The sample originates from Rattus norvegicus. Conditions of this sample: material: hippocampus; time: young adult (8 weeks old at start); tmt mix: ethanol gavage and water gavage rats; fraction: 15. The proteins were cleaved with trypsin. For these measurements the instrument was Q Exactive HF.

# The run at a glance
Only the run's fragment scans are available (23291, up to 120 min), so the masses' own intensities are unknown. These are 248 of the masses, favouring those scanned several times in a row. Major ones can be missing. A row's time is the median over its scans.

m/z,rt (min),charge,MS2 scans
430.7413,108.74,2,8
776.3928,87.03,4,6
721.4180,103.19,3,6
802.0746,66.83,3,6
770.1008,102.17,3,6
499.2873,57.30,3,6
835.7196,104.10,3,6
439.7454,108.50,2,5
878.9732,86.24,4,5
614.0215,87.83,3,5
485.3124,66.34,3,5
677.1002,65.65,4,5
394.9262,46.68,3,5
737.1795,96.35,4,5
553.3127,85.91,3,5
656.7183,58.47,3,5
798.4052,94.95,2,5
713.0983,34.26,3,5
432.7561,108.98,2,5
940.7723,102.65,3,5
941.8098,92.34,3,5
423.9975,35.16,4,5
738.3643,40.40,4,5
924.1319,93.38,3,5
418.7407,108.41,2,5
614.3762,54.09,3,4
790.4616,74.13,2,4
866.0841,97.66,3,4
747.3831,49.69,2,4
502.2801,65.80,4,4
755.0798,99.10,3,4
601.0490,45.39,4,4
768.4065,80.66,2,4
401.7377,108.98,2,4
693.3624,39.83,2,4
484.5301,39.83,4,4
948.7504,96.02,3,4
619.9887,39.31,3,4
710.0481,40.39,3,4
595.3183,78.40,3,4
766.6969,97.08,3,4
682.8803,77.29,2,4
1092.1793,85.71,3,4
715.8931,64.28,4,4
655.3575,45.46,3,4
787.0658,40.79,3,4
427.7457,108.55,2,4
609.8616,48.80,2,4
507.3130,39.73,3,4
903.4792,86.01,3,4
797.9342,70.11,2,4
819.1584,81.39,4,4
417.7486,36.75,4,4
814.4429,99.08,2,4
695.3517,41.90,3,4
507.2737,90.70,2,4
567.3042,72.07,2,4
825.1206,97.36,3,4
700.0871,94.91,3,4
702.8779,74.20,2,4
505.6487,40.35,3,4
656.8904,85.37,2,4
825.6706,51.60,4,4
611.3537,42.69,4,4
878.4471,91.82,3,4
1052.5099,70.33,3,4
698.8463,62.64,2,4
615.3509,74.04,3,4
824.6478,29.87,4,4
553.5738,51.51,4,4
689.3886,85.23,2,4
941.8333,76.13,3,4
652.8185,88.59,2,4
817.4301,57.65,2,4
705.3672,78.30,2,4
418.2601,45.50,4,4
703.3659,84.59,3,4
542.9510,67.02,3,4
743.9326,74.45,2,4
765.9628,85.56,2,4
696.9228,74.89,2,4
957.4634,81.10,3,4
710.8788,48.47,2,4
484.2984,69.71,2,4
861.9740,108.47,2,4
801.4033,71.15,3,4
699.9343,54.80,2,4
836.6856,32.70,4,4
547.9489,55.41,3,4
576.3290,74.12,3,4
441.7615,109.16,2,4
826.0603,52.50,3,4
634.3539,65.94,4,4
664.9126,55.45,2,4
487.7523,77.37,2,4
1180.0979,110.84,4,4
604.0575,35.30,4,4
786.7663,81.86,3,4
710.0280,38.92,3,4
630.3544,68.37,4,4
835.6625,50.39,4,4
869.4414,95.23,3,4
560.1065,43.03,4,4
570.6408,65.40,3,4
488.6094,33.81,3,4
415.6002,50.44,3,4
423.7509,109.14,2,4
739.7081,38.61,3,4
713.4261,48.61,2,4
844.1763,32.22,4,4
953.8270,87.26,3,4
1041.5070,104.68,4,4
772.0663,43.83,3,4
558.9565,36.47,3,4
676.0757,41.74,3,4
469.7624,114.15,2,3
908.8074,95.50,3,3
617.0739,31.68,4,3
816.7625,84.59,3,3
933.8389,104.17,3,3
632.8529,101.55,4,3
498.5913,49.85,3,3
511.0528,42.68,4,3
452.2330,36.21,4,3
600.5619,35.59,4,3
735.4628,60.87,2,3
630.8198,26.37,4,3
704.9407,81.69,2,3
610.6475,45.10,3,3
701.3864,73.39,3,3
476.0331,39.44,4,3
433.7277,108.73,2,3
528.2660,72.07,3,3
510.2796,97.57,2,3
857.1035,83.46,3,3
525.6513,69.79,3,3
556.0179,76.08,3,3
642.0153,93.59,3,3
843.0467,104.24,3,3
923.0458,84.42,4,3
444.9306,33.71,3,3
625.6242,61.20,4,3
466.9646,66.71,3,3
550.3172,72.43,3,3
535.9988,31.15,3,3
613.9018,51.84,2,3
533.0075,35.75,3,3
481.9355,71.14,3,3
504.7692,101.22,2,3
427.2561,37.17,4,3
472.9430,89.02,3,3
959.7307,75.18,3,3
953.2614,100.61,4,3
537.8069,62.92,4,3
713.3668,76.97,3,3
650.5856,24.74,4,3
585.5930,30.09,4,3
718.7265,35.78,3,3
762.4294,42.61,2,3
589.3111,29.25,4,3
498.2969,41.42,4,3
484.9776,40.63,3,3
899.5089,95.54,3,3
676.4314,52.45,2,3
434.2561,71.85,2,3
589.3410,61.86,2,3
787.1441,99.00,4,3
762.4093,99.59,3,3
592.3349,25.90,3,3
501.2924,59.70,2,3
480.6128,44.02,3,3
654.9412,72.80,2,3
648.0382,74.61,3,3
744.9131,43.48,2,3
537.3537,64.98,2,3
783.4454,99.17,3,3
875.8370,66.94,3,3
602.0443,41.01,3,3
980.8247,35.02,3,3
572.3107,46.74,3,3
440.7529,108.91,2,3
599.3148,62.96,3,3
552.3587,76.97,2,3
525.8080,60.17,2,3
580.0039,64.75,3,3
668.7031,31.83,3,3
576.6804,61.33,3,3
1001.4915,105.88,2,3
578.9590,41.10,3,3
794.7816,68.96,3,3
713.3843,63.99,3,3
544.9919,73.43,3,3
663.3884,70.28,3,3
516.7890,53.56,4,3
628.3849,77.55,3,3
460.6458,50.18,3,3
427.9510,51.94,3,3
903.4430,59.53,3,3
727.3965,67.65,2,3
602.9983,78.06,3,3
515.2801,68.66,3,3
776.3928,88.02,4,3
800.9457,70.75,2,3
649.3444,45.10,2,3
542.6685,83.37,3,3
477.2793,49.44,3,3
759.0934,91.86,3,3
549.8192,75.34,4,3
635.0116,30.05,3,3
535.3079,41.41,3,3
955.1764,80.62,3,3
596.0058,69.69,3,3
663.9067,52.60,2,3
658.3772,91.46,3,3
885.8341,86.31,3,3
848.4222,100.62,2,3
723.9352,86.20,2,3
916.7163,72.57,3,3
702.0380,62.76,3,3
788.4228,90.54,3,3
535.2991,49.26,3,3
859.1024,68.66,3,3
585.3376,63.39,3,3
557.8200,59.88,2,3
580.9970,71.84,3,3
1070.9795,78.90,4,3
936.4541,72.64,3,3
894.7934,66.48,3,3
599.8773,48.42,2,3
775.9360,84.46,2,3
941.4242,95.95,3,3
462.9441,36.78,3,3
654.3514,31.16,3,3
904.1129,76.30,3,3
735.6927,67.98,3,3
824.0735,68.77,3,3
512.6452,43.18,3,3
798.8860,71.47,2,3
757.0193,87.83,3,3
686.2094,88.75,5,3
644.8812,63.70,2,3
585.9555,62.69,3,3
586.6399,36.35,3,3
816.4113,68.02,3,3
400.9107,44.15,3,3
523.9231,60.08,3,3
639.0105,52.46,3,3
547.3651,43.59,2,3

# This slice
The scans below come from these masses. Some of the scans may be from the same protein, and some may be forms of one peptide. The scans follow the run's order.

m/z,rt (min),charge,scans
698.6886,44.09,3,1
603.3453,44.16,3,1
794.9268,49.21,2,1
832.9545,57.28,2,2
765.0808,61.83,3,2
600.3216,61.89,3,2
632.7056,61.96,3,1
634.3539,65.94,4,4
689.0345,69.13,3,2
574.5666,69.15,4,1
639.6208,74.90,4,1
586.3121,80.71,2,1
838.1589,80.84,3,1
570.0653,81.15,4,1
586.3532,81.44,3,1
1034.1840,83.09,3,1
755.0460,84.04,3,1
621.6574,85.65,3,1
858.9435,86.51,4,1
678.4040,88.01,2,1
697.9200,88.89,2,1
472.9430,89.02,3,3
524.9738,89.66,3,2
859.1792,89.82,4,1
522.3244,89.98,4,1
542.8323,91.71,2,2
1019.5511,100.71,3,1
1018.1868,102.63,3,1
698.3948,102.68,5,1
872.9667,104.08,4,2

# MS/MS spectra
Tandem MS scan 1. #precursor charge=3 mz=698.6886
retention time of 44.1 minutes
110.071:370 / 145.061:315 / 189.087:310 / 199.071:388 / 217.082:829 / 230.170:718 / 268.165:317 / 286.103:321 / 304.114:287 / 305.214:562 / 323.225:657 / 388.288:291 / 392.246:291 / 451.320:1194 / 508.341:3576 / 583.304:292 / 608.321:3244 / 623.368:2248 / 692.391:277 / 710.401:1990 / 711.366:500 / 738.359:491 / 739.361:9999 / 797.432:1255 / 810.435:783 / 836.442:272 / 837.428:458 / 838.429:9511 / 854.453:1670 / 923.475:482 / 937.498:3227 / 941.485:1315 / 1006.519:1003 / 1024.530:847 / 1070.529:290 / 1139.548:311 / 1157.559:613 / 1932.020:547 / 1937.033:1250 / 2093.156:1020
First choice: (tmtpro)-SSEMVVSESGSSDGK(tmtpro), probability 0.99
From: Ankyrin 3 (Ank3, A0ABK0M8U1)
What each peak is: [(451.32, "y1"), (508.34, "y2"), (623.37, "y3"), (710.40, "y4"), (797.43, "y5"), (854.45, "y6"), (941.49, "y7"), (1070.53, "y8"), (1157.56, "y9"), (392.25, "b1"), (608.32, "b3"), (739.36, "b4"), (838.43, "b5"), (937.50, "b6"), (1024.53, "b7"), (692.39, "y4-H2O"), (836.44, "y6-H2O"), (837.43, "y6-NH3"), (923.48, "y7-H2O"), (1139.55, "y9-H2O"), (1006.52, "b7-H2O"), (711.37, "a4"), (810.44, "a5"), (145.06, "internal SG"), (189.09, "internal SE-CO"), (199.07, "internal SE-H2O"), (217.08, "internal SE"), (286.10, "internal SES-H2O"), (304.11, "internal SES"), (305.21, "whole tag")]

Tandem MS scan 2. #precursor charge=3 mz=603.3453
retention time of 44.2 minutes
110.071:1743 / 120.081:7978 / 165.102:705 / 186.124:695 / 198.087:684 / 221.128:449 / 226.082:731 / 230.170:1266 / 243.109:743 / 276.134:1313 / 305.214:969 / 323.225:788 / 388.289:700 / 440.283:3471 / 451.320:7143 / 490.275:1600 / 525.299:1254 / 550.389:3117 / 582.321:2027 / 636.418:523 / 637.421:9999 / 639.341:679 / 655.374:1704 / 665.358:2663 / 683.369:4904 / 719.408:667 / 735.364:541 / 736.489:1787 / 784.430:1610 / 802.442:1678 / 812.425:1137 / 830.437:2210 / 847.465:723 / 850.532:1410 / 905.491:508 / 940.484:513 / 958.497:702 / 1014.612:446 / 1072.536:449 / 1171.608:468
First choice: (tmtpro)-YGGTFQNVSVK(tmtpro), probability 0.99
From: AP-2 complex subunit alpha-2 (Ap2a2, P18484)
What each peak is: [(451.32, "y1"), (550.39, "y2"), (637.42, "y3"), (736.49, "y4"), (850.53, "y5"), (525.30, "b2"), (582.32, "b3"), (683.37, "b4"), (830.44, "b5"), (958.50, "b6"), (1072.54, "b7"), (1171.61, "b8"), (665.36, "b4-H2O"), (812.43, "b5-H2O"), (940.48, "b6-H2O"), (440.28, "a1"), (655.37, "a4"), (802.44, "a5"), (243.11, "internal QN"), (276.13, "internal FQ"), (120.08, "immonium F"), (305.21, "whole tag")]

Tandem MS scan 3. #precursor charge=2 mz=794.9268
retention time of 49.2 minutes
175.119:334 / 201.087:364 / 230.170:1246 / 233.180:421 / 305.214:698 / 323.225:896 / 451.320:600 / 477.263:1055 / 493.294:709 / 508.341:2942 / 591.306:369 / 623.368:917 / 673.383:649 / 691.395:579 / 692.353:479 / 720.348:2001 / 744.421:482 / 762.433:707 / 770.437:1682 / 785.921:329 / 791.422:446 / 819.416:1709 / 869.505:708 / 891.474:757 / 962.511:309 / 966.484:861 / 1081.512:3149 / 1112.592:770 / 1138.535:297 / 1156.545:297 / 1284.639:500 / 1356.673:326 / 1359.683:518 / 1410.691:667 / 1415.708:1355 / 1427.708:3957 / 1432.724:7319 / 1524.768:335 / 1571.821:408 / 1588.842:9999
First choice: (tmtpro)-GDNEVFDGK(tmtpro), probability 0.99
From: Ankyrin 3 (Ank3, A0ABK0M8U1)
What each peak is: [(451.32, "y1"), (508.34, "y2"), (623.37, "y3"), (770.44, "y4"), (869.51, "y5"), (1112.59, "y7"), (477.26, "b2"), (591.31, "b3"), (720.35, "b4"), (819.42, "b5"), (966.48, "b6"), (1081.51, "b7"), (1138.54, "b8"), (692.35, "a4"), (791.42, "a5"), (785.92, "p-H2O²⁺"), (1588.84, "p"), (305.21, "whole tag")]

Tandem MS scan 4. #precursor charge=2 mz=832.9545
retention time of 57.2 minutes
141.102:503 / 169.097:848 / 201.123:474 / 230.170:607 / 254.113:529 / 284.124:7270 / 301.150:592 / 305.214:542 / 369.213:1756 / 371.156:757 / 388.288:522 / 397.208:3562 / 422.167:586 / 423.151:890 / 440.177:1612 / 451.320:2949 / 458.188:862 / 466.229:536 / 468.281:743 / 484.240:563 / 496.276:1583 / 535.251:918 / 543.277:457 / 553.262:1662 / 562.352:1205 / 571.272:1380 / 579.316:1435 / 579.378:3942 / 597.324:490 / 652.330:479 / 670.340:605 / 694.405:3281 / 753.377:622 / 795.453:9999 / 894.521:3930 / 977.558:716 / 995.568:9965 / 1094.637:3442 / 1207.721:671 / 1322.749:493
First choice: SSPADLVTVTDQK(tmtpro), probability 0.99
From: Inositol monophosphatase 1 (Impa1, P97697)
What each peak is: [(451.32, "y1"), (579.38, "y2"), (694.41, "y3"), (795.45, "y4"), (894.52, "y5"), (995.57, "y6"), (1094.64, "y7"), (1207.72, "y8"), (1322.75, "y9"), (458.19, "b5"), (571.27, "b6"), (670.34, "b7"), (562.35, "y2-NH3"), (977.56, "y6-H2O"), (254.11, "b3-H2O"), (440.18, "b5-H2O"), (553.26, "b6-H2O"), (652.33, "b7-H2O"), (753.38, "b8-H2O"), (543.28, "a6"), (141.10, "internal PA-CO"), (169.10, "internal PA"), (201.12, "internal VT"), (284.12, "internal PAD"), (371.16, "internal SPAD"), (397.21, "internal PADL"), (496.28, "internal PADLV"), (597.32, "internal PADLVT"), (305.21, "whole tag")]

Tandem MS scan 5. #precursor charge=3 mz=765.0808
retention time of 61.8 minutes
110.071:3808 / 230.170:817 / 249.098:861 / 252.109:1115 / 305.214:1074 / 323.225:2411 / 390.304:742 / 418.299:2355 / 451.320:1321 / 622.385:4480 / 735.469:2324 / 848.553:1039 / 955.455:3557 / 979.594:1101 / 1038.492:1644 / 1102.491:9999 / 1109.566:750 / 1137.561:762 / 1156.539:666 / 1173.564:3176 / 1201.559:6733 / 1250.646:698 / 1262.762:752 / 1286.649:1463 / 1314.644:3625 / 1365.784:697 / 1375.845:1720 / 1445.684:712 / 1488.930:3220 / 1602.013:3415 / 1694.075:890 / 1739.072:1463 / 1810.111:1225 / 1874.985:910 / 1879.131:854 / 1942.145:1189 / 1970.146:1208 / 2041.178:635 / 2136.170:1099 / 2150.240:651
First choice: (tmtpro)-QHSN(-nh3)SNM(ox)VIMLIGNK(tmtpro), probability 0.30; else (tmtpro)-QHSNSN(-nh3)M(ox)VIMLIGNK(tmtpro), probability 0.30; else (tmtpro)-Q(-nh3)HSNSNM(ox)VIMLIGNK(tmtpro), probability 0.15
From: Ras-related protein Rab-2A (Rab2a, P05712), if the peptide is right
What each peak is for the leading candidate: [(451.32, "y1"), (622.39, "y3"), (735.47, "y4"), (848.55, "y5"), (979.59, "y6"), (955.46, "b6"), (1102.49, "b7"), (1201.56, "b8"), (1314.64, "b9"), (1445.68, "b10"), (1038.49, "b7-CH4SO"), (1137.56, "b8-CH4SO"), (1250.65, "b9-CH4SO"), (1173.56, "a8"), (1286.65, "a9"), (110.07, "immonium H"), (305.21, "whole tag")]

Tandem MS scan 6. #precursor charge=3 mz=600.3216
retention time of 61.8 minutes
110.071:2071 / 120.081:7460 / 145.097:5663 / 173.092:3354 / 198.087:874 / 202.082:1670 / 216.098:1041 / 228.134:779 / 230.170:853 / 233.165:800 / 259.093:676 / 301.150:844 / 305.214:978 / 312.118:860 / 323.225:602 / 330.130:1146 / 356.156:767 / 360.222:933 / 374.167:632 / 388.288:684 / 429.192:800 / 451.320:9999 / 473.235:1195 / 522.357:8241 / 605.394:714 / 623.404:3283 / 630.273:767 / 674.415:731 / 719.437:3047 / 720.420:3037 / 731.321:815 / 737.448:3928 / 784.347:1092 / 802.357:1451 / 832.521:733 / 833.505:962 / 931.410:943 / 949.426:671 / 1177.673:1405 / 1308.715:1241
First choice: TASNVEEAFINTAK(tmtpro), probability 0.99
From: Ras-related protein Rab-2A (Rab2a, P05712)
What each peak is: [(451.32, "y1"), (522.36, "y2"), (623.40, "y3"), (737.45, "y4"), (173.09, "b2"), (374.17, "b4"), (473.24, "b5"), (731.32, "b7"), (802.36, "b8"), (949.43, "b9"), (605.39, "y3-H2O"), (719.44, "y4-H2O"), (720.42, "y4-NH3"), (360.22, "y4-H2O²⁺"), (832.52, "y5-H2O"), (833.51, "y5-NH3"), (1308.72, "y9-H2O"), (356.16, "b4-H2O"), (784.35, "b8-H2O"), (931.41, "b9-H2O"), (145.10, "a2"), (198.09, "internal NT-H2O"), (202.08, "internal SN"), (216.10, "internal NT"), (228.13, "internal IN"), (259.09, "internal EE"), (301.15, "internal SNV"), (312.12, "internal EEA-H2O"), (330.13, "internal EEA"), (120.08, "immonium F"), (305.21, "whole tag")]

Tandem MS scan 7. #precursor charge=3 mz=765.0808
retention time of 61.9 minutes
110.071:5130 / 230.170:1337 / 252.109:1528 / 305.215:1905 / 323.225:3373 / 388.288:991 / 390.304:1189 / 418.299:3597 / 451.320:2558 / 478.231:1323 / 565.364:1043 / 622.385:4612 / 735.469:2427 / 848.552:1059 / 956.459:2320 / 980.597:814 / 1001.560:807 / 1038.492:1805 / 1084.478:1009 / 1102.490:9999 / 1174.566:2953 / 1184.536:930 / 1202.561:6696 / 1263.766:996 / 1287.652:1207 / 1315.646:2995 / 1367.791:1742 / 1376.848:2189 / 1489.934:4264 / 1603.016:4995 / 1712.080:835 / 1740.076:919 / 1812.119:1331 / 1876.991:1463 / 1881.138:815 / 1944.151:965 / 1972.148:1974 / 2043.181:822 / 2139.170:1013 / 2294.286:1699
First choice: (tmtpro)-QHSNSN(-nh3)M(ox)VIMLIGNK(tmtpro), probability 0.30; else (tmtpro)-QHSN(-nh3)SNM(ox)VIMLIGNK(tmtpro), probability 0.30; else (tmtpro)-Q(-nh3)HSNSNM(ox)VIMLIGNK(tmtpro), probability 0.15
From: Ras-related protein Rab-2A (Rab2a, P05712), if the peptide is right
What each peak is for the leading candidate: [(451.32, "y1"), (565.36, "y2"), (622.39, "y3"), (735.47, "y4"), (848.55, "y5"), (478.23, "b6²⁺"), (1102.49, "b7"), (1038.49, "b7-CH4SO"), (1084.48, "b7-H2O"), (1184.54, "b8-NH3"), (110.07, "immonium H"), (305.22, "whole tag")]

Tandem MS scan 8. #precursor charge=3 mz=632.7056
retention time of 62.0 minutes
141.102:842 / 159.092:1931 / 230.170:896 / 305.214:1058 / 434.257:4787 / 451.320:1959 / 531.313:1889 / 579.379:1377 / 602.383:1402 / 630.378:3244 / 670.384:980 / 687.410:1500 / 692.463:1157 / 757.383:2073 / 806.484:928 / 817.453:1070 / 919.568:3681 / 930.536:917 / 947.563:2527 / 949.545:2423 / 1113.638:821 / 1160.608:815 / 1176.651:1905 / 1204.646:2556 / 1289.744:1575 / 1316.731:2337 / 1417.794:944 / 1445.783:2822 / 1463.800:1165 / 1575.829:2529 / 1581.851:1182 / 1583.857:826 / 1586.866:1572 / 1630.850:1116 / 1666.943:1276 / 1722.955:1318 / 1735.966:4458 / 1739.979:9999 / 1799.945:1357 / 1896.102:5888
First choice: (tmtpro)-RPEFLPC(cam)LQK(tmtpro), probability 0.99
From: Lanosterol synthase (Lss, P48450)
What each peak is: [(451.32, "y1"), (579.38, "y2"), (692.46, "y3"), (949.55, "y5"), (687.41, "b3"), (947.56, "b5"), (1204.65, "b7"), (1445.78, "b9"), (1417.79, "y9-H2O"), (670.38, "b3-NH3"), (817.45, "b4-NH3"), (930.54, "b5-NH3"), (919.57, "a5"), (1176.65, "a7"), (1896.10, "p"), (305.21, "whole tag")]

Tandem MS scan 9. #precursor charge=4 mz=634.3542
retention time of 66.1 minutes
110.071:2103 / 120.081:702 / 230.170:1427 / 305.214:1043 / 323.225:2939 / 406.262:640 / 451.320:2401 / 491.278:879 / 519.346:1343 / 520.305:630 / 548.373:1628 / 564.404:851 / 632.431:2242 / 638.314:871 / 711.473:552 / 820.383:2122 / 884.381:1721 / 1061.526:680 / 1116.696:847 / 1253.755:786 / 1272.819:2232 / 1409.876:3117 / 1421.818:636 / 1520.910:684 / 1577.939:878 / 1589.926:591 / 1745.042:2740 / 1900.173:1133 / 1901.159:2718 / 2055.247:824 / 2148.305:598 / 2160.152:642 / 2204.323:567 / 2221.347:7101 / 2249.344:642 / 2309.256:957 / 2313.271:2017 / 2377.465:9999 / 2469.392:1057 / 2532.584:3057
First choice: no peptide assigned

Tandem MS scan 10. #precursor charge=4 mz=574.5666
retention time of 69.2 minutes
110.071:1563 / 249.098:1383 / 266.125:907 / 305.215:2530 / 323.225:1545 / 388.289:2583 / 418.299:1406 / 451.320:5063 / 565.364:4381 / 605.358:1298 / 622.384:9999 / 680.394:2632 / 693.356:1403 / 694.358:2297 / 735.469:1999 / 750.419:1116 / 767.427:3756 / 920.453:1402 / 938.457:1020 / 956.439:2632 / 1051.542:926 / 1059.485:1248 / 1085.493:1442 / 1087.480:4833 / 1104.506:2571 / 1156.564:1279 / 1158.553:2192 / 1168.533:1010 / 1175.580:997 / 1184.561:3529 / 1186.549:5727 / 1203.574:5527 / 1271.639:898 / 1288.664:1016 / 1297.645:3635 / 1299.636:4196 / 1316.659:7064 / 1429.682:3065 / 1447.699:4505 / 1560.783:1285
First choice: (tmtpro)-QHSN(deam)SNMVIMLIGNK(tmtpro), probability 0.55; else (tmtpro)-QHSNSN(deam)MVIMLIGNK(tmtpro), probability 0.40
From: Ras-related protein Rab-2A (Rab2a, P05712)
What each peak is for the leading candidate: [(451.32, "y1"), (565.36, "y2"), (622.38, "y3"), (735.47, "y4"), (1104.51, "b7"), (1203.57, "b8"), (1316.66, "b9"), (1447.70, "b10"), (1560.78, "b11"), (605.36, "y3-NH3"), (956.44, "b6-NH3"), (1087.48, "b7-NH3"), (1186.55, "b8-NH3"), (1299.64, "b9-NH3"), (1429.68, "b10-H2O"), (1175.58, "a8"), (1288.66, "a9"), (110.07, "immonium H"), (305.22, "whole tag")]

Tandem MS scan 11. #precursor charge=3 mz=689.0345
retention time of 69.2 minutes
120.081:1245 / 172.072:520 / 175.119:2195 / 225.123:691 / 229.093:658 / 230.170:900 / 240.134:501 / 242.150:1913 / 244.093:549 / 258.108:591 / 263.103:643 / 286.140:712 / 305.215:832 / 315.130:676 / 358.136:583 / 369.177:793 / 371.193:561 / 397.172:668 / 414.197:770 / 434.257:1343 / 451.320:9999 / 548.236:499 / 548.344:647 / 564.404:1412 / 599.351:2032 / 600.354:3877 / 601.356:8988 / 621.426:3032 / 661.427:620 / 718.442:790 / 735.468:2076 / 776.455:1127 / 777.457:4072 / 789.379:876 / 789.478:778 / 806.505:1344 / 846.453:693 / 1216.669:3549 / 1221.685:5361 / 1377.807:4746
First choice: IQEGVFDINNEANGIK(tmtpro), probability 0.99
From: Ras-related protein Rab-2A (Rab2a, P05712)
What each peak is: [(451.32, "y1"), (564.40, "y2"), (621.43, "y3"), (735.47, "y4"), (806.51, "y5"), (242.15, "b2"), (371.19, "b3"), (789.38, "b7"), (718.44, "y4-NH3"), (789.48, "y5-NH3"), (225.12, "b2-NH3"), (286.14, "internal EGV"), (315.13, "internal QEG"), (358.14, "internal NNE"), (414.20, "internal QEGV"), (120.08, "immonium F"), (305.22, "whole tag")]

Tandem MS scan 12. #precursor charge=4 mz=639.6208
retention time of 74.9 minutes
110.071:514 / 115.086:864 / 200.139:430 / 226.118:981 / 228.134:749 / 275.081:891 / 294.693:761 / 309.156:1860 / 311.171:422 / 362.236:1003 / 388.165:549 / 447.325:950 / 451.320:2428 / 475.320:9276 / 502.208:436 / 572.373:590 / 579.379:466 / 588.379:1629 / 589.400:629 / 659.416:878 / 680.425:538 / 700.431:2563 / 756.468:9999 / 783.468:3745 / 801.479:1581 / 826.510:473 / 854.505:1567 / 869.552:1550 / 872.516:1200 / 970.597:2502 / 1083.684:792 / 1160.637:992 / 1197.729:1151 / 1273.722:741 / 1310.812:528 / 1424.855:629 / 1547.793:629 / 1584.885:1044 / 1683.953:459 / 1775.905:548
First choice: (tmtpro)-GLPQTAVC(cam)NLNITLPAHK(tmtpro), probability 0.99
From: Ankyrin 3 (Ank3, A0ABK0M8U1)
What each peak is: [(451.32, "y1"), (588.38, "y2"), (294.69, "y2²⁺"), (659.42, "y3"), (756.47, "y4"), (869.55, "y5"), (970.60, "y6"), (1083.68, "y7"), (1197.73, "y8"), (1310.81, "y9"), (1424.86, "y10"), (1584.89, "y11"), (1683.95, "y12"), (362.24, "b1"), (475.32, "b2"), (572.37, "b3"), (700.43, "b4"), (801.48, "b5"), (872.52, "b6"), (783.47, "b5-H2O"), (854.51, "b6-H2O"), (447.33, "a2"), (200.14, "internal NL-CO"), (226.12, "internal PQ"), (228.13, "internal NL"), (275.08, "internal C(cam)N"), (388.17, "internal C(cam)NL"), (502.21, "internal C(cam)NLN"), (110.07, "immonium H")]

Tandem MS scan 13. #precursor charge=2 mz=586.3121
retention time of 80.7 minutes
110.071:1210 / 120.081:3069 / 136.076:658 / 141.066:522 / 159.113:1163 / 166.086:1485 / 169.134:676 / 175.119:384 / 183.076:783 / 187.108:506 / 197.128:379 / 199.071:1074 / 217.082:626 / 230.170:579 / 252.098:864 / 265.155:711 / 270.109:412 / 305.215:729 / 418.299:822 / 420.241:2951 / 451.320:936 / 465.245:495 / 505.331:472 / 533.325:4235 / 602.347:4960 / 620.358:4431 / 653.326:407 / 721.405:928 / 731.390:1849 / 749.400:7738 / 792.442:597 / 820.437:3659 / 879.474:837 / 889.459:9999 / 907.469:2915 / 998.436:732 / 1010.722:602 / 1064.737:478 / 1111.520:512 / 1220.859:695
First choice: (tmtpro)-DISEASVF, probability 0.99
From: Small ribosomal subunit protein eS26 (Rps26, P62856)
What each peak is: [(166.09, "y1"), (265.16, "y2"), (420.24, "b1"), (533.33, "b2"), (620.36, "b3"), (749.40, "b4"), (820.44, "b5"), (907.47, "b6"), (602.35, "b3-H2O"), (731.39, "b4-H2O"), (889.46, "b6-H2O"), (505.33, "a2"), (721.41, "a4"), (792.44, "a5"), (879.47, "a6"), (159.11, "internal SV-CO"), (187.11, "internal SV"), (199.07, "internal SE-H2O"), (217.08, "internal SE"), (120.08, "immonium F"), (305.22, "whole tag")]

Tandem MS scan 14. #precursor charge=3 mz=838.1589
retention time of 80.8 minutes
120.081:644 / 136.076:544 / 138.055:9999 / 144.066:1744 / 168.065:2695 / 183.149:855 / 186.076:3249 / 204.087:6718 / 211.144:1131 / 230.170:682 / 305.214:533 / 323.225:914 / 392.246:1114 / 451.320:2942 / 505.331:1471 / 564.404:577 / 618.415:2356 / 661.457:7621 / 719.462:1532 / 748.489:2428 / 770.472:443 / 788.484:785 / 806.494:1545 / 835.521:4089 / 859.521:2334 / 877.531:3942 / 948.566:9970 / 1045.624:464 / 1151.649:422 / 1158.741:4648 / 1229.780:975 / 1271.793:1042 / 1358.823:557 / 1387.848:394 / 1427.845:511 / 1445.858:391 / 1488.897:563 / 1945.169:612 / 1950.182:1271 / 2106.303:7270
First choice: (tmtpro)-SIITSAAPLISSPLK(tmtpro) and O-linked sugar of composition HexNAc2 (+406.159 Da), position not fixed by the fragments, probability 0.90
From: Ankyrin 3 (Ank3, A0ABK0M8U1)
What each peak is: [(451.32, "y1"), (564.40, "y2"), (661.46, "y3"), (748.49, "y4"), (835.52, "y5"), (1158.74, "y8"), (1229.78, "y9"), (1387.85, "y11"), (1488.90, "y12"), (392.25, "b1"), (505.33, "b2"), (618.42, "b3"), (719.46, "b4"), (806.49, "b5"), (877.53, "b6"), (948.57, "b7"), (1045.62, "b8"), (1271.79, "b10"), (1358.82, "b11"), (1445.86, "b12"), (788.48, "b5-H2O"), (859.52, "b6-H2O"), (1427.85, "b12-H2O"), (138.06, "HexNAc fragment oxonium"), (144.07, "HexNAc fragment oxonium"), (168.07, "HexNAc-2H2O oxonium"), (186.08, "HexNAc-H2O oxonium"), (204.09, "HexNAc oxonium"), (770.47, "Y1³⁺"), (2106.30, "Y0"), (183.15, "internal PL-CO"), (211.14, "internal PL"), (305.21, "whole tag")]

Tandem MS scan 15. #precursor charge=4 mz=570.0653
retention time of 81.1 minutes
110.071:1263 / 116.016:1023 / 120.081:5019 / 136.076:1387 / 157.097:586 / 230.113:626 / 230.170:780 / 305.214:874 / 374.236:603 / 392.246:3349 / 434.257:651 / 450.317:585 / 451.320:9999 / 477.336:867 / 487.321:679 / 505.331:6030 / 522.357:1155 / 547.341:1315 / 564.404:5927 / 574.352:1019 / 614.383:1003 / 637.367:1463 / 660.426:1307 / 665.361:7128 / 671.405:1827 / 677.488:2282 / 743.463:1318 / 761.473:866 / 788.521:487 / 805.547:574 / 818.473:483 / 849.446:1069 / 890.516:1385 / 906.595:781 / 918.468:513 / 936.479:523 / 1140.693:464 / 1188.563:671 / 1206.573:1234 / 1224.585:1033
First choice: (tmtpro)-SLC(cam)PSSSNSFTQLLK(tmtpro), probability 0.99
From: CD81 antigen (Cd81, Q62745)
What each peak is: [(451.32, "y1"), (564.40, "y2"), (677.49, "y3"), (805.55, "y4"), (906.60, "y5"), (1140.69, "y7"), (392.25, "b1"), (505.33, "b2"), (665.36, "b3"), (849.45, "b5"), (936.48, "b6"), (1224.59, "b9"), (788.52, "y4-NH3"), (487.32, "b2-H2O"), (918.47, "b6-H2O"), (1206.57, "b9-H2O"), (477.34, "a2"), (637.37, "a3"), (230.11, "internal TQ"), (120.08, "immonium F"), (305.21, "whole tag")]

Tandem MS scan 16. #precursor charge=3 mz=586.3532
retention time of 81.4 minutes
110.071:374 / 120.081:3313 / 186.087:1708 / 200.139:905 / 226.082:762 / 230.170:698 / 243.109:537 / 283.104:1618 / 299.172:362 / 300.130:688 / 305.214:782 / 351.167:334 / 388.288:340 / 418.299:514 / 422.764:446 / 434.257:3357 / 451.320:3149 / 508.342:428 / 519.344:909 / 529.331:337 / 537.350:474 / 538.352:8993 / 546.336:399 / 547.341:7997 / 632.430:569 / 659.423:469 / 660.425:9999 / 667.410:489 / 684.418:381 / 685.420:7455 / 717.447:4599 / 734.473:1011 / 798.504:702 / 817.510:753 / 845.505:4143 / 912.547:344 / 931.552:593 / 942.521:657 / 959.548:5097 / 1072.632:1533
First choice: (tmtpro)-EILGQNLFSK(tmtpro), probability 0.99
From: Protein HTATIP2 (Htatip2, B0BNF8)
What each peak is: [(451.32, "y1"), (538.35, "y2"), (685.42, "y3"), (798.50, "y4"), (912.55, "y5"), (434.26, "b1"), (547.34, "b2"), (660.43, "b3"), (717.45, "b4"), (845.51, "b5"), (959.55, "b6"), (1072.63, "b7"), (667.41, "y3-H2O"), (529.33, "b2-H2O"), (942.52, "b6-NH3"), (519.34, "a2"), (632.43, "a3"), (817.51, "a5"), (931.55, "a6"), (186.09, "internal GQ"), (243.11, "internal QN"), (299.17, "internal LGQ"), (300.13, "internal GQN"), (120.08, "immonium F"), (305.21, "whole tag")]

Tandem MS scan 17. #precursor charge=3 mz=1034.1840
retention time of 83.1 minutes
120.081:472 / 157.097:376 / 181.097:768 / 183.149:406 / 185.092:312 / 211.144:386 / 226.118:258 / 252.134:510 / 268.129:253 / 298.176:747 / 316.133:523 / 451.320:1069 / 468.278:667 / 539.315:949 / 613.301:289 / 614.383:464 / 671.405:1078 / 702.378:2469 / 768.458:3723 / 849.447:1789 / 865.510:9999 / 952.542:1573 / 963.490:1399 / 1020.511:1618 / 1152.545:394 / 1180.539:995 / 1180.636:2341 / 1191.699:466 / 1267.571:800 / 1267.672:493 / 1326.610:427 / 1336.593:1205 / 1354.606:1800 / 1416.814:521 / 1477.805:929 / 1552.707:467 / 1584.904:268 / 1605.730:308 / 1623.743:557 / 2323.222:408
First choice: (tmtpro)-YAYFNGC(cam)SSPTAPLSPMSPPGYK(tmtpro), probability 0.99
From: Gap junction alpha-1 protein (Gja1, P08050)
What each peak is: [(451.32, "y1"), (614.38, "y2"), (671.41, "y3"), (768.46, "y4"), (865.51, "y5"), (952.54, "y6"), (1180.64, "y8"), (1267.67, "y9"), (1477.81, "y11"), (468.28, "b1"), (539.32, "b2"), (702.38, "b3"), (849.45, "b4"), (963.49, "b5"), (1020.51, "b6"), (1180.54, "b7"), (1267.57, "b8"), (1354.61, "b9"), (1552.71, "b11"), (1623.74, "b12"), (1336.59, "b9-H2O"), (1605.73, "b12-H2O"), (1152.55, "a7"), (1326.61, "a9"), (157.10, "internal SP-CO"), (183.15, "internal PL-CO"), (185.09, "internal SP"), (211.14, "internal PL"), (252.13, "internal PPG"), (298.18, "internal PLS"), (316.13, "internal SPM"), (613.30, "internal PLSPMS"), (120.08, "immonium F")]

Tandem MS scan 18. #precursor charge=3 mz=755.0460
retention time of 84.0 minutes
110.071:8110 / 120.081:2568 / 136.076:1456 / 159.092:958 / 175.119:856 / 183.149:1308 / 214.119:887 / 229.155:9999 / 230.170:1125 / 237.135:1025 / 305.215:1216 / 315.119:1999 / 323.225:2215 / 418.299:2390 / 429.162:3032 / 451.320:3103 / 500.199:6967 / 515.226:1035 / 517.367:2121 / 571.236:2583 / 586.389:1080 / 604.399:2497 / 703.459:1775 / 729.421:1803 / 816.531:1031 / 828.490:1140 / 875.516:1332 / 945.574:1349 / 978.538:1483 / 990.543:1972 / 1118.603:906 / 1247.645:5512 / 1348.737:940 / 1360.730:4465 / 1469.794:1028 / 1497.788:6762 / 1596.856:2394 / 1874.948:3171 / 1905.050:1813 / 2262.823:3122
First choice: (tmtpro)-IVSVGDDQEIHVYDC(cam)PI, probability 0.99
From: Superkiller complex protein 8 (Skic8, Q4V7A0)
What each peak is: [(229.16, "y2"), (418.30, "b1"), (517.37, "b2"), (604.40, "b3"), (875.52, "b6"), (990.54, "b7"), (1118.60, "b8"), (1247.65, "b9"), (1360.73, "b10"), (1497.79, "b11"), (1596.86, "b12"), (1874.95, "b14"), (586.39, "b3-H2O"), (1469.79, "a11"), (237.14, "internal HV"), (515.23, "internal HVYD"), (110.07, "immonium H"), (136.08, "immonium Y"), (305.22, "whole tag")]

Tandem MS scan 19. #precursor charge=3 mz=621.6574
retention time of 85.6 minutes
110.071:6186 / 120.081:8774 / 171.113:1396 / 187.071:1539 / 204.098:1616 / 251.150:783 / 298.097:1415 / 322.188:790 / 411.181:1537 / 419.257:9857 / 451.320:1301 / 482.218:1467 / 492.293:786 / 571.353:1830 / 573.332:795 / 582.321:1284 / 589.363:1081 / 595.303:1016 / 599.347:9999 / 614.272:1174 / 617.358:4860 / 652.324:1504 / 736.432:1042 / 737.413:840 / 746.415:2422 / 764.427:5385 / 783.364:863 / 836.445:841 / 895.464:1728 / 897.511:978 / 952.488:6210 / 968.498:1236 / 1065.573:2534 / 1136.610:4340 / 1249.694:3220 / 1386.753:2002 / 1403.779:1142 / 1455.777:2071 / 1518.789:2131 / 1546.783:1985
First choice: (tmtpro)-NPTFMGLALHC(cam)IAN, probability 0.99
From: AP-2 complex subunit alpha-2 (Ap2a2, P18484)
What each peak is: [(204.10, "y2"), (614.27, "y5"), (968.50, "y9"), (419.26, "b1"), (617.36, "b3"), (764.43, "b4"), (895.46, "b5"), (952.49, "b6"), (1065.57, "b7"), (1136.61, "b8"), (1249.69, "b9"), (1386.75, "b10"), (1546.78, "b11"), (187.07, "y2-NH3"), (599.35, "b3-H2O"), (746.42, "b4-H2O"), (589.36, "a3"), (736.43, "a4"), (1518.79, "a11"), (171.11, "internal GL"), (251.15, "internal LH"), (298.10, "internal HC(cam)"), (322.19, "internal ALH"), (411.18, "internal LHC(cam)"), (482.22, "internal ALHC(cam)"), (110.07, "immonium H"), (120.08, "immonium F")]

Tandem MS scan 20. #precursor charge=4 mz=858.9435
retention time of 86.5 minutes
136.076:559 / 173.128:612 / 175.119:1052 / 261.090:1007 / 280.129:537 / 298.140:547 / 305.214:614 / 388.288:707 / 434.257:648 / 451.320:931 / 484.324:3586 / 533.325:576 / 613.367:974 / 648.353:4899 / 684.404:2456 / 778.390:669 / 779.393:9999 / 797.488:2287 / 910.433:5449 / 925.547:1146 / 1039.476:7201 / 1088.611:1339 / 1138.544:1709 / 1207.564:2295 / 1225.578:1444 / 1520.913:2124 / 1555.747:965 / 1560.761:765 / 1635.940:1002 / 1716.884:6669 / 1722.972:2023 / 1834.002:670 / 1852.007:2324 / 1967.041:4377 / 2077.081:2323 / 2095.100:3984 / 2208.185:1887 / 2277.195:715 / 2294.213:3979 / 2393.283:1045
First choice: (tmtpro)-EVDMMEVSLQDESDK(tmtpro)YQLAEPVIR, probability 0.99
From: Ankyrin 3 (Ank3, A0ABK0M8U1)
What each peak is: [(175.12, "y1"), (484.32, "y4"), (613.37, "y5"), (684.40, "y6"), (797.49, "y7"), (925.55, "y8"), (1088.61, "y9"), (1520.91, "y10"), (1635.94, "y11"), (1722.97, "y12"), (1852.01, "y13"), (1967.04, "y14"), (2095.10, "y15"), (2208.19, "y16"), (434.26, "b1"), (533.33, "b2"), (648.35, "b3"), (779.39, "b4"), (910.43, "b5"), (1039.48, "b6"), (1138.54, "b7"), (1225.58, "b8"), (1834.00, "y13-H2O"), (2077.08, "y15-H2O"), (2277.20, "y17-H2O"), (1207.56, "b8-H2O"), (1716.88, "p²⁺"), (261.09, "internal ME"), (280.13, "internal AEP-H2O"), (298.14, "internal AEP"), (136.08, "immonium Y"), (305.21, "whole tag")]

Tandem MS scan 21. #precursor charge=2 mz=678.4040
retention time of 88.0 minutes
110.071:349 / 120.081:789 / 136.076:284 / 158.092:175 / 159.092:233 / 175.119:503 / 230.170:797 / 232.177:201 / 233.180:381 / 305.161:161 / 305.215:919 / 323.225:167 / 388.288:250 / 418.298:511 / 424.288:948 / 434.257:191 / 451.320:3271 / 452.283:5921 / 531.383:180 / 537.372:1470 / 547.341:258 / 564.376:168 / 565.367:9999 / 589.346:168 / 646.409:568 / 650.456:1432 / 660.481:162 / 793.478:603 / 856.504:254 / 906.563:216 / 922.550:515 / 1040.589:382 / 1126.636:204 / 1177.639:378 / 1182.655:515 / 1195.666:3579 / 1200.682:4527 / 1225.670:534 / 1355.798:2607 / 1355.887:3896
First choice: (tmtpro)-ELVFLQFR, probability 0.90
From: Proton-activated chloride channel (Pacc1, Q66H28)
What each peak is: [(175.12, "y1"), (922.55, "y7"), (434.26, "b1"), (547.34, "b2"), (646.41, "b3"), (793.48, "b4"), (906.56, "b5"), (158.09, "y1-NH3"), (305.16, "y2-NH3"), (1355.80, "p"), (120.08, "immonium F"), (305.22, "whole tag")]

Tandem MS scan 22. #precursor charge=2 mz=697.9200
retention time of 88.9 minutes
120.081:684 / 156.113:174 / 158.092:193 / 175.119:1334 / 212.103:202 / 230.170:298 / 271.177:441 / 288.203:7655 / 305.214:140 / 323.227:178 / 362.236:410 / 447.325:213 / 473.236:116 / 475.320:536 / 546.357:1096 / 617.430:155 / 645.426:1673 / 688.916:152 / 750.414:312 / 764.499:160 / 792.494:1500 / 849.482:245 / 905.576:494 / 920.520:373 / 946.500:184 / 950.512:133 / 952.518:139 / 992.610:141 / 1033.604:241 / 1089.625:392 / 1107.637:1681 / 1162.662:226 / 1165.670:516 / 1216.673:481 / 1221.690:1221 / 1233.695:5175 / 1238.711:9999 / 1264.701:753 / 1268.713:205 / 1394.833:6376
First choice: (tmtpro)-GLAVFISDIR, probability 0.99
From: AP-2 complex subunit alpha-2 (Ap2a2, P18484)
What each peak is: [(175.12, "y1"), (288.20, "y2"), (750.41, "y6"), (849.48, "y7"), (920.52, "y8"), (1033.60, "y9"), (362.24, "b1"), (475.32, "b2"), (546.36, "b3"), (645.43, "b4"), (792.49, "b5"), (905.58, "b6"), (992.61, "b7"), (1107.64, "b8"), (158.09, "y1-NH3"), (271.18, "y2-NH3"), (473.24, "y4-NH3"), (1089.63, "b8-H2O"), (447.33, "a2"), (617.43, "a4"), (764.50, "a5"), (688.92, "p-H2O²⁺"), (1394.83, "p"), (120.08, "immonium F"), (305.21, "whole tag")]

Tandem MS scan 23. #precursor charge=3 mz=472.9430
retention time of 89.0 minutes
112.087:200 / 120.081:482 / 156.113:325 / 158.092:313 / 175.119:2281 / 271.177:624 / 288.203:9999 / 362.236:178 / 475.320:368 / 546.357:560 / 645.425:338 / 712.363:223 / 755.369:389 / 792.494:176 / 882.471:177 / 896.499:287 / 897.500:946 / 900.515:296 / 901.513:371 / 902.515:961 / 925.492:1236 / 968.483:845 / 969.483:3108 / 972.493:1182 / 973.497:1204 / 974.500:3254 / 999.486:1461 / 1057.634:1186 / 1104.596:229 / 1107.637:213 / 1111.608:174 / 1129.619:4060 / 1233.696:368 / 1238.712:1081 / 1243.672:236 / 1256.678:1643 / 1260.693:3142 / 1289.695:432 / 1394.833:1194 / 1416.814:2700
Relative to scan 22, the neutral mass is about 21.98 Da heavier. Shared peaks include scan 22's b1, b2, b3, b4, b5, y1 and y2. Moved by the same mass: scan 22's b8 to 1129.62.
First choice: (tmtpro)-GLAVFISDIR with a sodium ion in place of a proton (+21.982 Da) (unlocalised), probability 0.90
From: AP-2 complex subunit alpha-2 (Ap2a2, P18484)
What each peak is: [(175.12, "y1"), (288.20, "y2"), (362.24, "b1"), (475.32, "b2"), (546.36, "b3"), (645.43, "b4"), (792.49, "b5"), (1129.62, "b8"), (158.09, "y1-NH3"), (271.18, "y2-NH3"), (755.37, "y6-NH3"), (1111.61, "b8-H2O"), (1416.81, "p"), (112.09, "immonium R-NH3"), (120.08, "immonium F")]

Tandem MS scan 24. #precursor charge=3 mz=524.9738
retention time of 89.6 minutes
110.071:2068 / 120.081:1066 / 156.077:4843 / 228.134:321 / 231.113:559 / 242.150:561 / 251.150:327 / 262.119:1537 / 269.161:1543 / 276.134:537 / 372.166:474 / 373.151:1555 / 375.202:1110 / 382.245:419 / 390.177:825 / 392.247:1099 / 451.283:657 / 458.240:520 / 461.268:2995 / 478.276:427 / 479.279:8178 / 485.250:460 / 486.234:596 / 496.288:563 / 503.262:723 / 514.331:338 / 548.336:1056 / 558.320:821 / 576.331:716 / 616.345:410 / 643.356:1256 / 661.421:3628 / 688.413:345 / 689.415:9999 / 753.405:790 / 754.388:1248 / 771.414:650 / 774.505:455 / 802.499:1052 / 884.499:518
First choice: (tmtpro)-SSPLIQFNLLH, probability 0.99
From: AP-2 complex subunit alpha-2 (Ap2a2, P18484)
What each peak is: [(156.08, "y1"), (269.16, "y2"), (382.25, "y3"), (496.29, "y4"), (643.36, "y5"), (771.41, "y6"), (884.50, "y7"), (392.25, "b1"), (479.28, "b2"), (576.33, "b3"), (689.42, "b4"), (802.50, "b5"), (251.15, "y2-H2O"), (478.28, "y4-H2O"), (754.39, "y6-NH3"), (461.27, "b2-H2O"), (558.32, "b3-H2O"), (451.28, "a2"), (548.34, "a3"), (661.42, "a4"), (774.51, "a5"), (228.13, "internal NL"), (242.15, "internal IQ"), (262.12, "internal FN"), (276.13, "internal QF"), (375.20, "internal FNL"), (390.18, "internal QFN"), (503.26, "internal IQFN"), (110.07, "immonium H"), (120.08, "immonium F")]

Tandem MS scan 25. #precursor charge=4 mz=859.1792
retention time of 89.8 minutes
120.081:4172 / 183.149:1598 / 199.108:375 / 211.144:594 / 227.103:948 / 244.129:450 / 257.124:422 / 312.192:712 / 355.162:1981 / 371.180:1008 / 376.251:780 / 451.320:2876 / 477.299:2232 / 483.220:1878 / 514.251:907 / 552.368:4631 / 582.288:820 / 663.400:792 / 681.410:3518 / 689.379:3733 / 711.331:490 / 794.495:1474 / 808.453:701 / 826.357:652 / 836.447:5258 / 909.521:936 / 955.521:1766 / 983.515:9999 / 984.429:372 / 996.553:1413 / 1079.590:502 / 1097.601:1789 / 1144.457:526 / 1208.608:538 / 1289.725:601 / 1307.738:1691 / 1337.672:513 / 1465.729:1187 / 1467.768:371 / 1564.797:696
First choice: (tmtpro)-ATPDFFPEQQVEDSAC(cam)PITSDLETK(tmtpro), probability 0.99
From: Ankyrin 3 (Ank3, A0ABK0M8U1)
What each peak is: [(451.32, "y1"), (552.37, "y2"), (681.41, "y3"), (794.50, "y4"), (909.52, "y5"), (996.55, "y6"), (1097.60, "y7"), (1307.74, "y9"), (1467.77, "y10"), (376.25, "b1"), (477.30, "b2"), (689.38, "b4"), (836.45, "b5"), (983.52, "b6"), (1337.67, "b9"), (1465.73, "b10"), (1564.80, "b11"), (663.40, "y3-H2O"), (1079.59, "y7-H2O"), (1289.73, "y9-H2O"), (808.45, "a5"), (955.52, "a6"), (183.15, "internal PI-CO"), (199.11, "internal TP"), (211.14, "internal PI"), (227.10, "internal PE"), (257.12, "internal QQ"), (312.19, "internal PIT"), (355.16, "internal PEQ"), (483.22, "internal PEQQ"), (514.25, "internal PITSD"), (582.29, "internal PEQQV"), (711.33, "internal PEQQVE"), (120.08, "immonium F")]

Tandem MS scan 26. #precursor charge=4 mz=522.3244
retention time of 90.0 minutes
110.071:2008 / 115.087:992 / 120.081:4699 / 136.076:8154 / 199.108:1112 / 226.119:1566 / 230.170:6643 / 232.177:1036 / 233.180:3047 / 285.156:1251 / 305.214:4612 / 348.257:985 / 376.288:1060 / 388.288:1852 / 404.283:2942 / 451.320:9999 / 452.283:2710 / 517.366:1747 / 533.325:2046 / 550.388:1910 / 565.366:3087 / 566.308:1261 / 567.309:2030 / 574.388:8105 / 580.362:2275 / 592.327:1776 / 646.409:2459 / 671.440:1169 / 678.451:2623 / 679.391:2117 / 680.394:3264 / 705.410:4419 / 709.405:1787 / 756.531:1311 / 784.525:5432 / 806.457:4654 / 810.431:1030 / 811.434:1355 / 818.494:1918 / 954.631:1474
First choice: (tmtpro)-VLGPLIGVQVPEEK(tmtpro), probability 0.99
From: Glutathione S-transferase theta-2 (Gstt2, P30713)
What each peak is: [(451.32, "y1"), (580.36, "y2"), (709.41, "y3"), (806.46, "y4"), (404.28, "b1"), (517.37, "b2"), (574.39, "b3"), (671.44, "b4"), (784.53, "b5"), (954.63, "b7"), (376.29, "a1"), (756.53, "a5"), (285.16, "internal GVQ"), (305.21, "whole tag")]

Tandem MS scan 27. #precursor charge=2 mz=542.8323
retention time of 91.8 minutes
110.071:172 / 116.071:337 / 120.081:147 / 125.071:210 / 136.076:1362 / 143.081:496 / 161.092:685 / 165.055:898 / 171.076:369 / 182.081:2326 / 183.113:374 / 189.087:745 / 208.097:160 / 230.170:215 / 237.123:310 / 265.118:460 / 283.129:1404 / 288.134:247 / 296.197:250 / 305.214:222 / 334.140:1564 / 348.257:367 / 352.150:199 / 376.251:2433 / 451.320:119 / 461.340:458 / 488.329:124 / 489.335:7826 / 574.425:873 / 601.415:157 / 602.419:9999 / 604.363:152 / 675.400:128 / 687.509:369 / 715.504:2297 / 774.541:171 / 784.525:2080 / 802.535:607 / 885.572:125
First choice: (tmtpro)-ALLLSTY, probability 0.99
From: AP-2 complex subunit alpha-2 (Ap2a2, P18484)
What each peak is: [(182.08, "y1"), (283.13, "y2"), (376.25, "b1"), (489.34, "b2"), (602.42, "b3"), (715.50, "b4"), (802.54, "b5"), (265.12, "y2-H2O"), (352.15, "y3-H2O"), (784.53, "b5-H2O"), (885.57, "b6-H2O"), (348.26, "a1"), (461.34, "a2"), (574.43, "a3"), (687.51, "a4"), (774.54, "a5"), (161.09, "internal ST-CO"), (171.08, "internal ST-H2O"), (189.09, "internal ST"), (136.08, "immonium Y"), (305.21, "whole tag")]

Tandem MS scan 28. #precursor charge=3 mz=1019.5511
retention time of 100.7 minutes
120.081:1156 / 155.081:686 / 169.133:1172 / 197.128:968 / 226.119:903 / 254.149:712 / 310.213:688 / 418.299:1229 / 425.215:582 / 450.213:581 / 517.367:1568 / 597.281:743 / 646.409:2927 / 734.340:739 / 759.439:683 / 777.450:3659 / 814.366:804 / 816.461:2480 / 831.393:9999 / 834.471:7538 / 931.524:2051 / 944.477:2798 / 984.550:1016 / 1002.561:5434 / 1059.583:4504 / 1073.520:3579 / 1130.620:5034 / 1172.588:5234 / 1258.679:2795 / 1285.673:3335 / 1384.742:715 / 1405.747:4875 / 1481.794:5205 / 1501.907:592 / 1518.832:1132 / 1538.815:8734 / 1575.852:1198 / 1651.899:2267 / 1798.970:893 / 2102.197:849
First choice: (tmtpro)-LVEMGPAGAQFLGPVIVEIPHFGSMR, probability 0.99
From: Ankyrin 3 (Ank3, A0ABK0M8U1)
What each peak is: [(450.21, "y4"), (597.28, "y5"), (734.34, "y6"), (831.39, "y7"), (944.48, "y8"), (1073.52, "y9"), (1172.59, "y10"), (1285.67, "y11"), (1384.74, "y12"), (1481.79, "y13"), (1538.82, "y14"), (1651.90, "y15"), (1798.97, "y16"), (418.30, "b1"), (517.37, "b2"), (646.41, "b3"), (777.45, "b4"), (834.47, "b5"), (931.52, "b6"), (1002.56, "b7"), (1059.58, "b8"), (1130.62, "b9"), (1258.68, "b10"), (1405.75, "b11"), (1518.83, "b12"), (1575.85, "b13"), (814.37, "y7-NH3"), (759.44, "b4-H2O"), (816.46, "b5-H2O"), (984.55, "b7-H2O"), (155.08, "internal GP"), (169.13, "internal PV-CO"), (197.13, "internal PV"), (226.12, "internal GPA"), (254.15, "internal GPV"), (310.21, "internal PVI"), (425.22, "internal PAGAQ"), (120.08, "immonium F")]

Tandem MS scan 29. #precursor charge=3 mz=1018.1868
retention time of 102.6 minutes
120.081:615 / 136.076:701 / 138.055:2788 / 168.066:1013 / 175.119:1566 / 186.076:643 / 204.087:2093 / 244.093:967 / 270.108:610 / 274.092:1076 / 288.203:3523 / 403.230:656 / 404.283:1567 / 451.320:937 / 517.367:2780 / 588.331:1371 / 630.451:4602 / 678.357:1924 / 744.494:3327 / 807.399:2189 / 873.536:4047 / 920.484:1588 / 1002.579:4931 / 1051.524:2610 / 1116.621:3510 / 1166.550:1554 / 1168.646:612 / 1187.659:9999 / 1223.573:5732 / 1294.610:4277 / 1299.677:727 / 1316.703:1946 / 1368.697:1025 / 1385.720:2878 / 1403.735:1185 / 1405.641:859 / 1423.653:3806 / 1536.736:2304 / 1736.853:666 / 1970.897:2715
First choice: (tmtpro)-VIINEENAESLLEAGDMLEFQDIR, probability 0.99
From: Nuclear restricted protein in brain (Enc1, A0A8I5Y5L9)
What each peak is: [(175.12, "y1"), (288.20, "y2"), (403.23, "y3"), (678.36, "y5"), (807.40, "y6"), (920.48, "y7"), (1051.52, "y8"), (1166.55, "y9"), (1223.57, "y10"), (1294.61, "y11"), (1423.65, "y12"), (1536.74, "y13"), (1736.85, "y15"), (404.28, "b1"), (517.37, "b2"), (630.45, "b3"), (744.49, "b4"), (873.54, "b5"), (1002.58, "b6"), (1116.62, "b7"), (1187.66, "b8"), (1316.70, "b9"), (1403.74, "b10"), (1405.64, "y12-H2O"), (1299.68, "b9-NH3"), (1385.72, "b10-H2O"), (244.09, "internal NE"), (120.08, "immonium F")]

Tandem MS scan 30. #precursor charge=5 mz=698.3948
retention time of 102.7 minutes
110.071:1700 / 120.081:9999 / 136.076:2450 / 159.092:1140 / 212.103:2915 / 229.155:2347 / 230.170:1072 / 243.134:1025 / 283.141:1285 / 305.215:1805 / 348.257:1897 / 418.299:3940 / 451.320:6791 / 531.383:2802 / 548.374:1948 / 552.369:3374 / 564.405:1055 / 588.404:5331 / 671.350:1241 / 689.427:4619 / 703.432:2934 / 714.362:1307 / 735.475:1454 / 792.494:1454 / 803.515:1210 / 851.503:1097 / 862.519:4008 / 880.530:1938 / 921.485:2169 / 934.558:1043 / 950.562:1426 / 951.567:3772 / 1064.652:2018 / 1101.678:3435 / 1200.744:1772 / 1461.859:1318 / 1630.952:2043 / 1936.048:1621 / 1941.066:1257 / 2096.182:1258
First choice: (tmtpro)-IIGFGSALLEEVDPNPANFVGAGIIHTK(tmtpro), probability 0.90
From: AP-2 complex subunit alpha-2 (Ap2a2, P18484)
What each peak is: [(451.32, "y1"), (552.37, "y2"), (689.43, "y3"), (418.30, "b1"), (531.38, "b2"), (588.40, "b3"), (735.48, "b4"), (792.49, "b5"), (950.56, "b7"), (212.10, "internal PN"), (243.13, "internal LE"), (283.14, "internal NPA"), (110.07, "immonium H"), (120.08, "immonium F"), (305.22, "whole tag")]

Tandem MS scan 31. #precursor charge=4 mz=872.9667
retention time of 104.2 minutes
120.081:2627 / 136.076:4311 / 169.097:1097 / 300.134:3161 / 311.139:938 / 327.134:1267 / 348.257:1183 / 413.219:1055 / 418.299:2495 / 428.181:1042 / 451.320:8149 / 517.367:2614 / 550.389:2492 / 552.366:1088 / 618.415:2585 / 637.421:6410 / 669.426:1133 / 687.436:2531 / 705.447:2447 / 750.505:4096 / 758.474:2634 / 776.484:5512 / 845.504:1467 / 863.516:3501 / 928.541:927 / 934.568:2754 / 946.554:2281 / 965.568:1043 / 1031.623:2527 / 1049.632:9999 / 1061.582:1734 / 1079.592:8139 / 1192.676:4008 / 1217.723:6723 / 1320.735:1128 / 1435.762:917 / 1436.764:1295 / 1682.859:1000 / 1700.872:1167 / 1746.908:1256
First choice: (tmtpro)-IVTSASTDLQDYTYYFVPAPW(ox)LSVK(tmtpro), probability 0.60; else (tmtpro)-IVTSASTDLQDYTYYFVPAP(ox)WLSVK(tmtpro), probability 0.10
From: AP-2 complex subunit alpha-2 (Ap2a2, P18484), if the peptide is right
What each peak is for the leading candidate: [(451.32, "y1"), (550.39, "y2"), (637.42, "y3"), (750.51, "y4"), (1049.63, "y6"), (1217.72, "y8"), (418.30, "b1"), (517.37, "b2"), (618.42, "b3"), (705.45, "b4"), (776.48, "b5"), (863.52, "b6"), (1079.59, "b8"), (1192.68, "b9"), (1320.74, "b10"), (1435.76, "b11"), (934.57, "y5-H2O"), (1031.62, "y6-H2O"), (687.44, "b4-H2O"), (758.47, "b5-H2O"), (845.50, "b6-H2O"), (946.55, "b7-H2O"), (1061.58, "b8-H2O"), (1682.86, "b13-NH3"), (169.10, "internal PA"), (300.13, "internal PW(ox)"), (311.14, "internal YF"), (327.13, "internal YY"), (413.22, "internal PW(ox)L"), (428.18, "internal YTY"), (120.08, "immonium F"), (136.08, "immonium Y"), (1436.76, "b11 iso1")]

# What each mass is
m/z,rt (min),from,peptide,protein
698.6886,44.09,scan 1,(tmtpro)-SSEMVVSESGSSDGK(tmtpro),Ank3
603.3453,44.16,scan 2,(tmtpro)-YGGTFQNVSVK(tmtpro),Ap2a2
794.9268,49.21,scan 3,(tmtpro)-GDNEVFDGK(tmtpro),Ank3
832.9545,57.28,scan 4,SSPADLVTVTDQK(tmtpro),Impa1
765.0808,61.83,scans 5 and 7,(tmtpro)-QHSN(-nh3)SNM(ox)VIMLIGNK(tmtpro) (only a guess),"Rab2a, if the peptide is right"
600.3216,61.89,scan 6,TASNVEEAFINTAK(tmtpro),Rab2a
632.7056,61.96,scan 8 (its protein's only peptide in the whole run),(tmtpro)-RPEFLPC(cam)LQK(tmtpro),Lss (rests on one peptide)
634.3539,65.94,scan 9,no label,-
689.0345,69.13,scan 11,IQEGVFDINNEANGIK(tmtpro),Rab2a
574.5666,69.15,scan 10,(tmtpro)-QHSN(deam)SNMVIMLIGNK(tmtpro) (site uncertain),Rab2a
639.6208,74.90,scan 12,(tmtpro)-GLPQTAVC(cam)NLNITLPAHK(tmtpro),Ank3
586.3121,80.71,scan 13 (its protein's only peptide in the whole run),(tmtpro)-DISEASVF,Rps26 (rests on one peptide)
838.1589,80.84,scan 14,"(tmtpro)-SIITSAAPLISSPLK(tmtpro) and O-linked sugar of composition HexNAc2 (+406.159 Da), position not fixed by the fragments",Ank3
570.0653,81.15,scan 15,(tmtpro)-SLC(cam)PSSSNSFTQLLK(tmtpro),Cd81
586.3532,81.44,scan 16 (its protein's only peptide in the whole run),(tmtpro)-EILGQNLFSK(tmtpro),Htatip2 (rests on one peptide)
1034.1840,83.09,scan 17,(tmtpro)-YAYFNGC(cam)SSPTAPLSPMSPPGYK(tmtpro),Gja1
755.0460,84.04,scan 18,(tmtpro)-IVSVGDDQEIHVYDC(cam)PI,Skic8
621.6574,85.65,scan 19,(tmtpro)-NPTFMGLALHC(cam)IAN,Ap2a2
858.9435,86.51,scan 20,(tmtpro)-EVDMMEVSLQDESDK(tmtpro)YQLAEPVIR,Ank3
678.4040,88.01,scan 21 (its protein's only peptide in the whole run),(tmtpro)-ELVFLQFR,Pacc1 (rests on one peptide)
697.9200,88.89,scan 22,(tmtpro)-GLAVFISDIR,Ap2a2
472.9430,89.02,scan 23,(tmtpro)-GLAVFISDIR with a sodium ion in place of a proton (+21.982 Da); the site is not settled,Ap2a2
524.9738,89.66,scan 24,(tmtpro)-SSPLIQFNLLH,Ap2a2
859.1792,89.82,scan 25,(tmtpro)-ATPDFFPEQQVEDSAC(cam)PITSDLETK(tmtpro),Ank3
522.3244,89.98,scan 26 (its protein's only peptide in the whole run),(tmtpro)-VLGPLIGVQVPEEK(tmtpro),Gstt2 (rests on one peptide)
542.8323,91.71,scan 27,(tmtpro)-ALLLSTY,Ap2a2
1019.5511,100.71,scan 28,(tmtpro)-LVEMGPAGAQFLGPVIVEIPHFGSMR,Ank3
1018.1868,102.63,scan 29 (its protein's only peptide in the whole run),(tmtpro)-VIINEENAESLLEAGDMLEFQDIR,Enc1 (rests on one peptide)
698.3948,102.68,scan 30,(tmtpro)-IIGFGSALLEEVDPNPANFVGAGIIHTK(tmtpro),Ap2a2
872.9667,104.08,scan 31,(tmtpro)-IVTSASTDLQDYTYYFVPAPW(ox)LSVK(tmtpro) (uncertain),"Ap2a2, if the peptide is right"

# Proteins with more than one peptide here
- Scans 1, 3, 12, 14, 20, 25 and 28: 7 peptides of Ankyrin 3 (Ank3, A0ABK0M8U1). These scans cover residues 1007-1032, 1384-1401, 1623-1637, 2747-2761, 2771-2795, 3218-3241 and 3488-3496 of its 4292 residues.
- Scans 2, 19, 22, 23, 24, 27 and 30: 6 peptides of AP-2 complex subunit alpha-2 (Ap2a2, P18484). These scans cover residues 12-21, 124-137, 516-526, 538-544, 807-817 and 869-896 of its 938 residues. Scan 31 may belong here too.
- Scans 6, 10 and 11: 3 peptides of Ras-related protein Rab-2A (Rab2a, P05712). These scans cover residues 106-120, 152-165 and 171-186 of its 212 residues. Scans 5 and 7 may belong here too.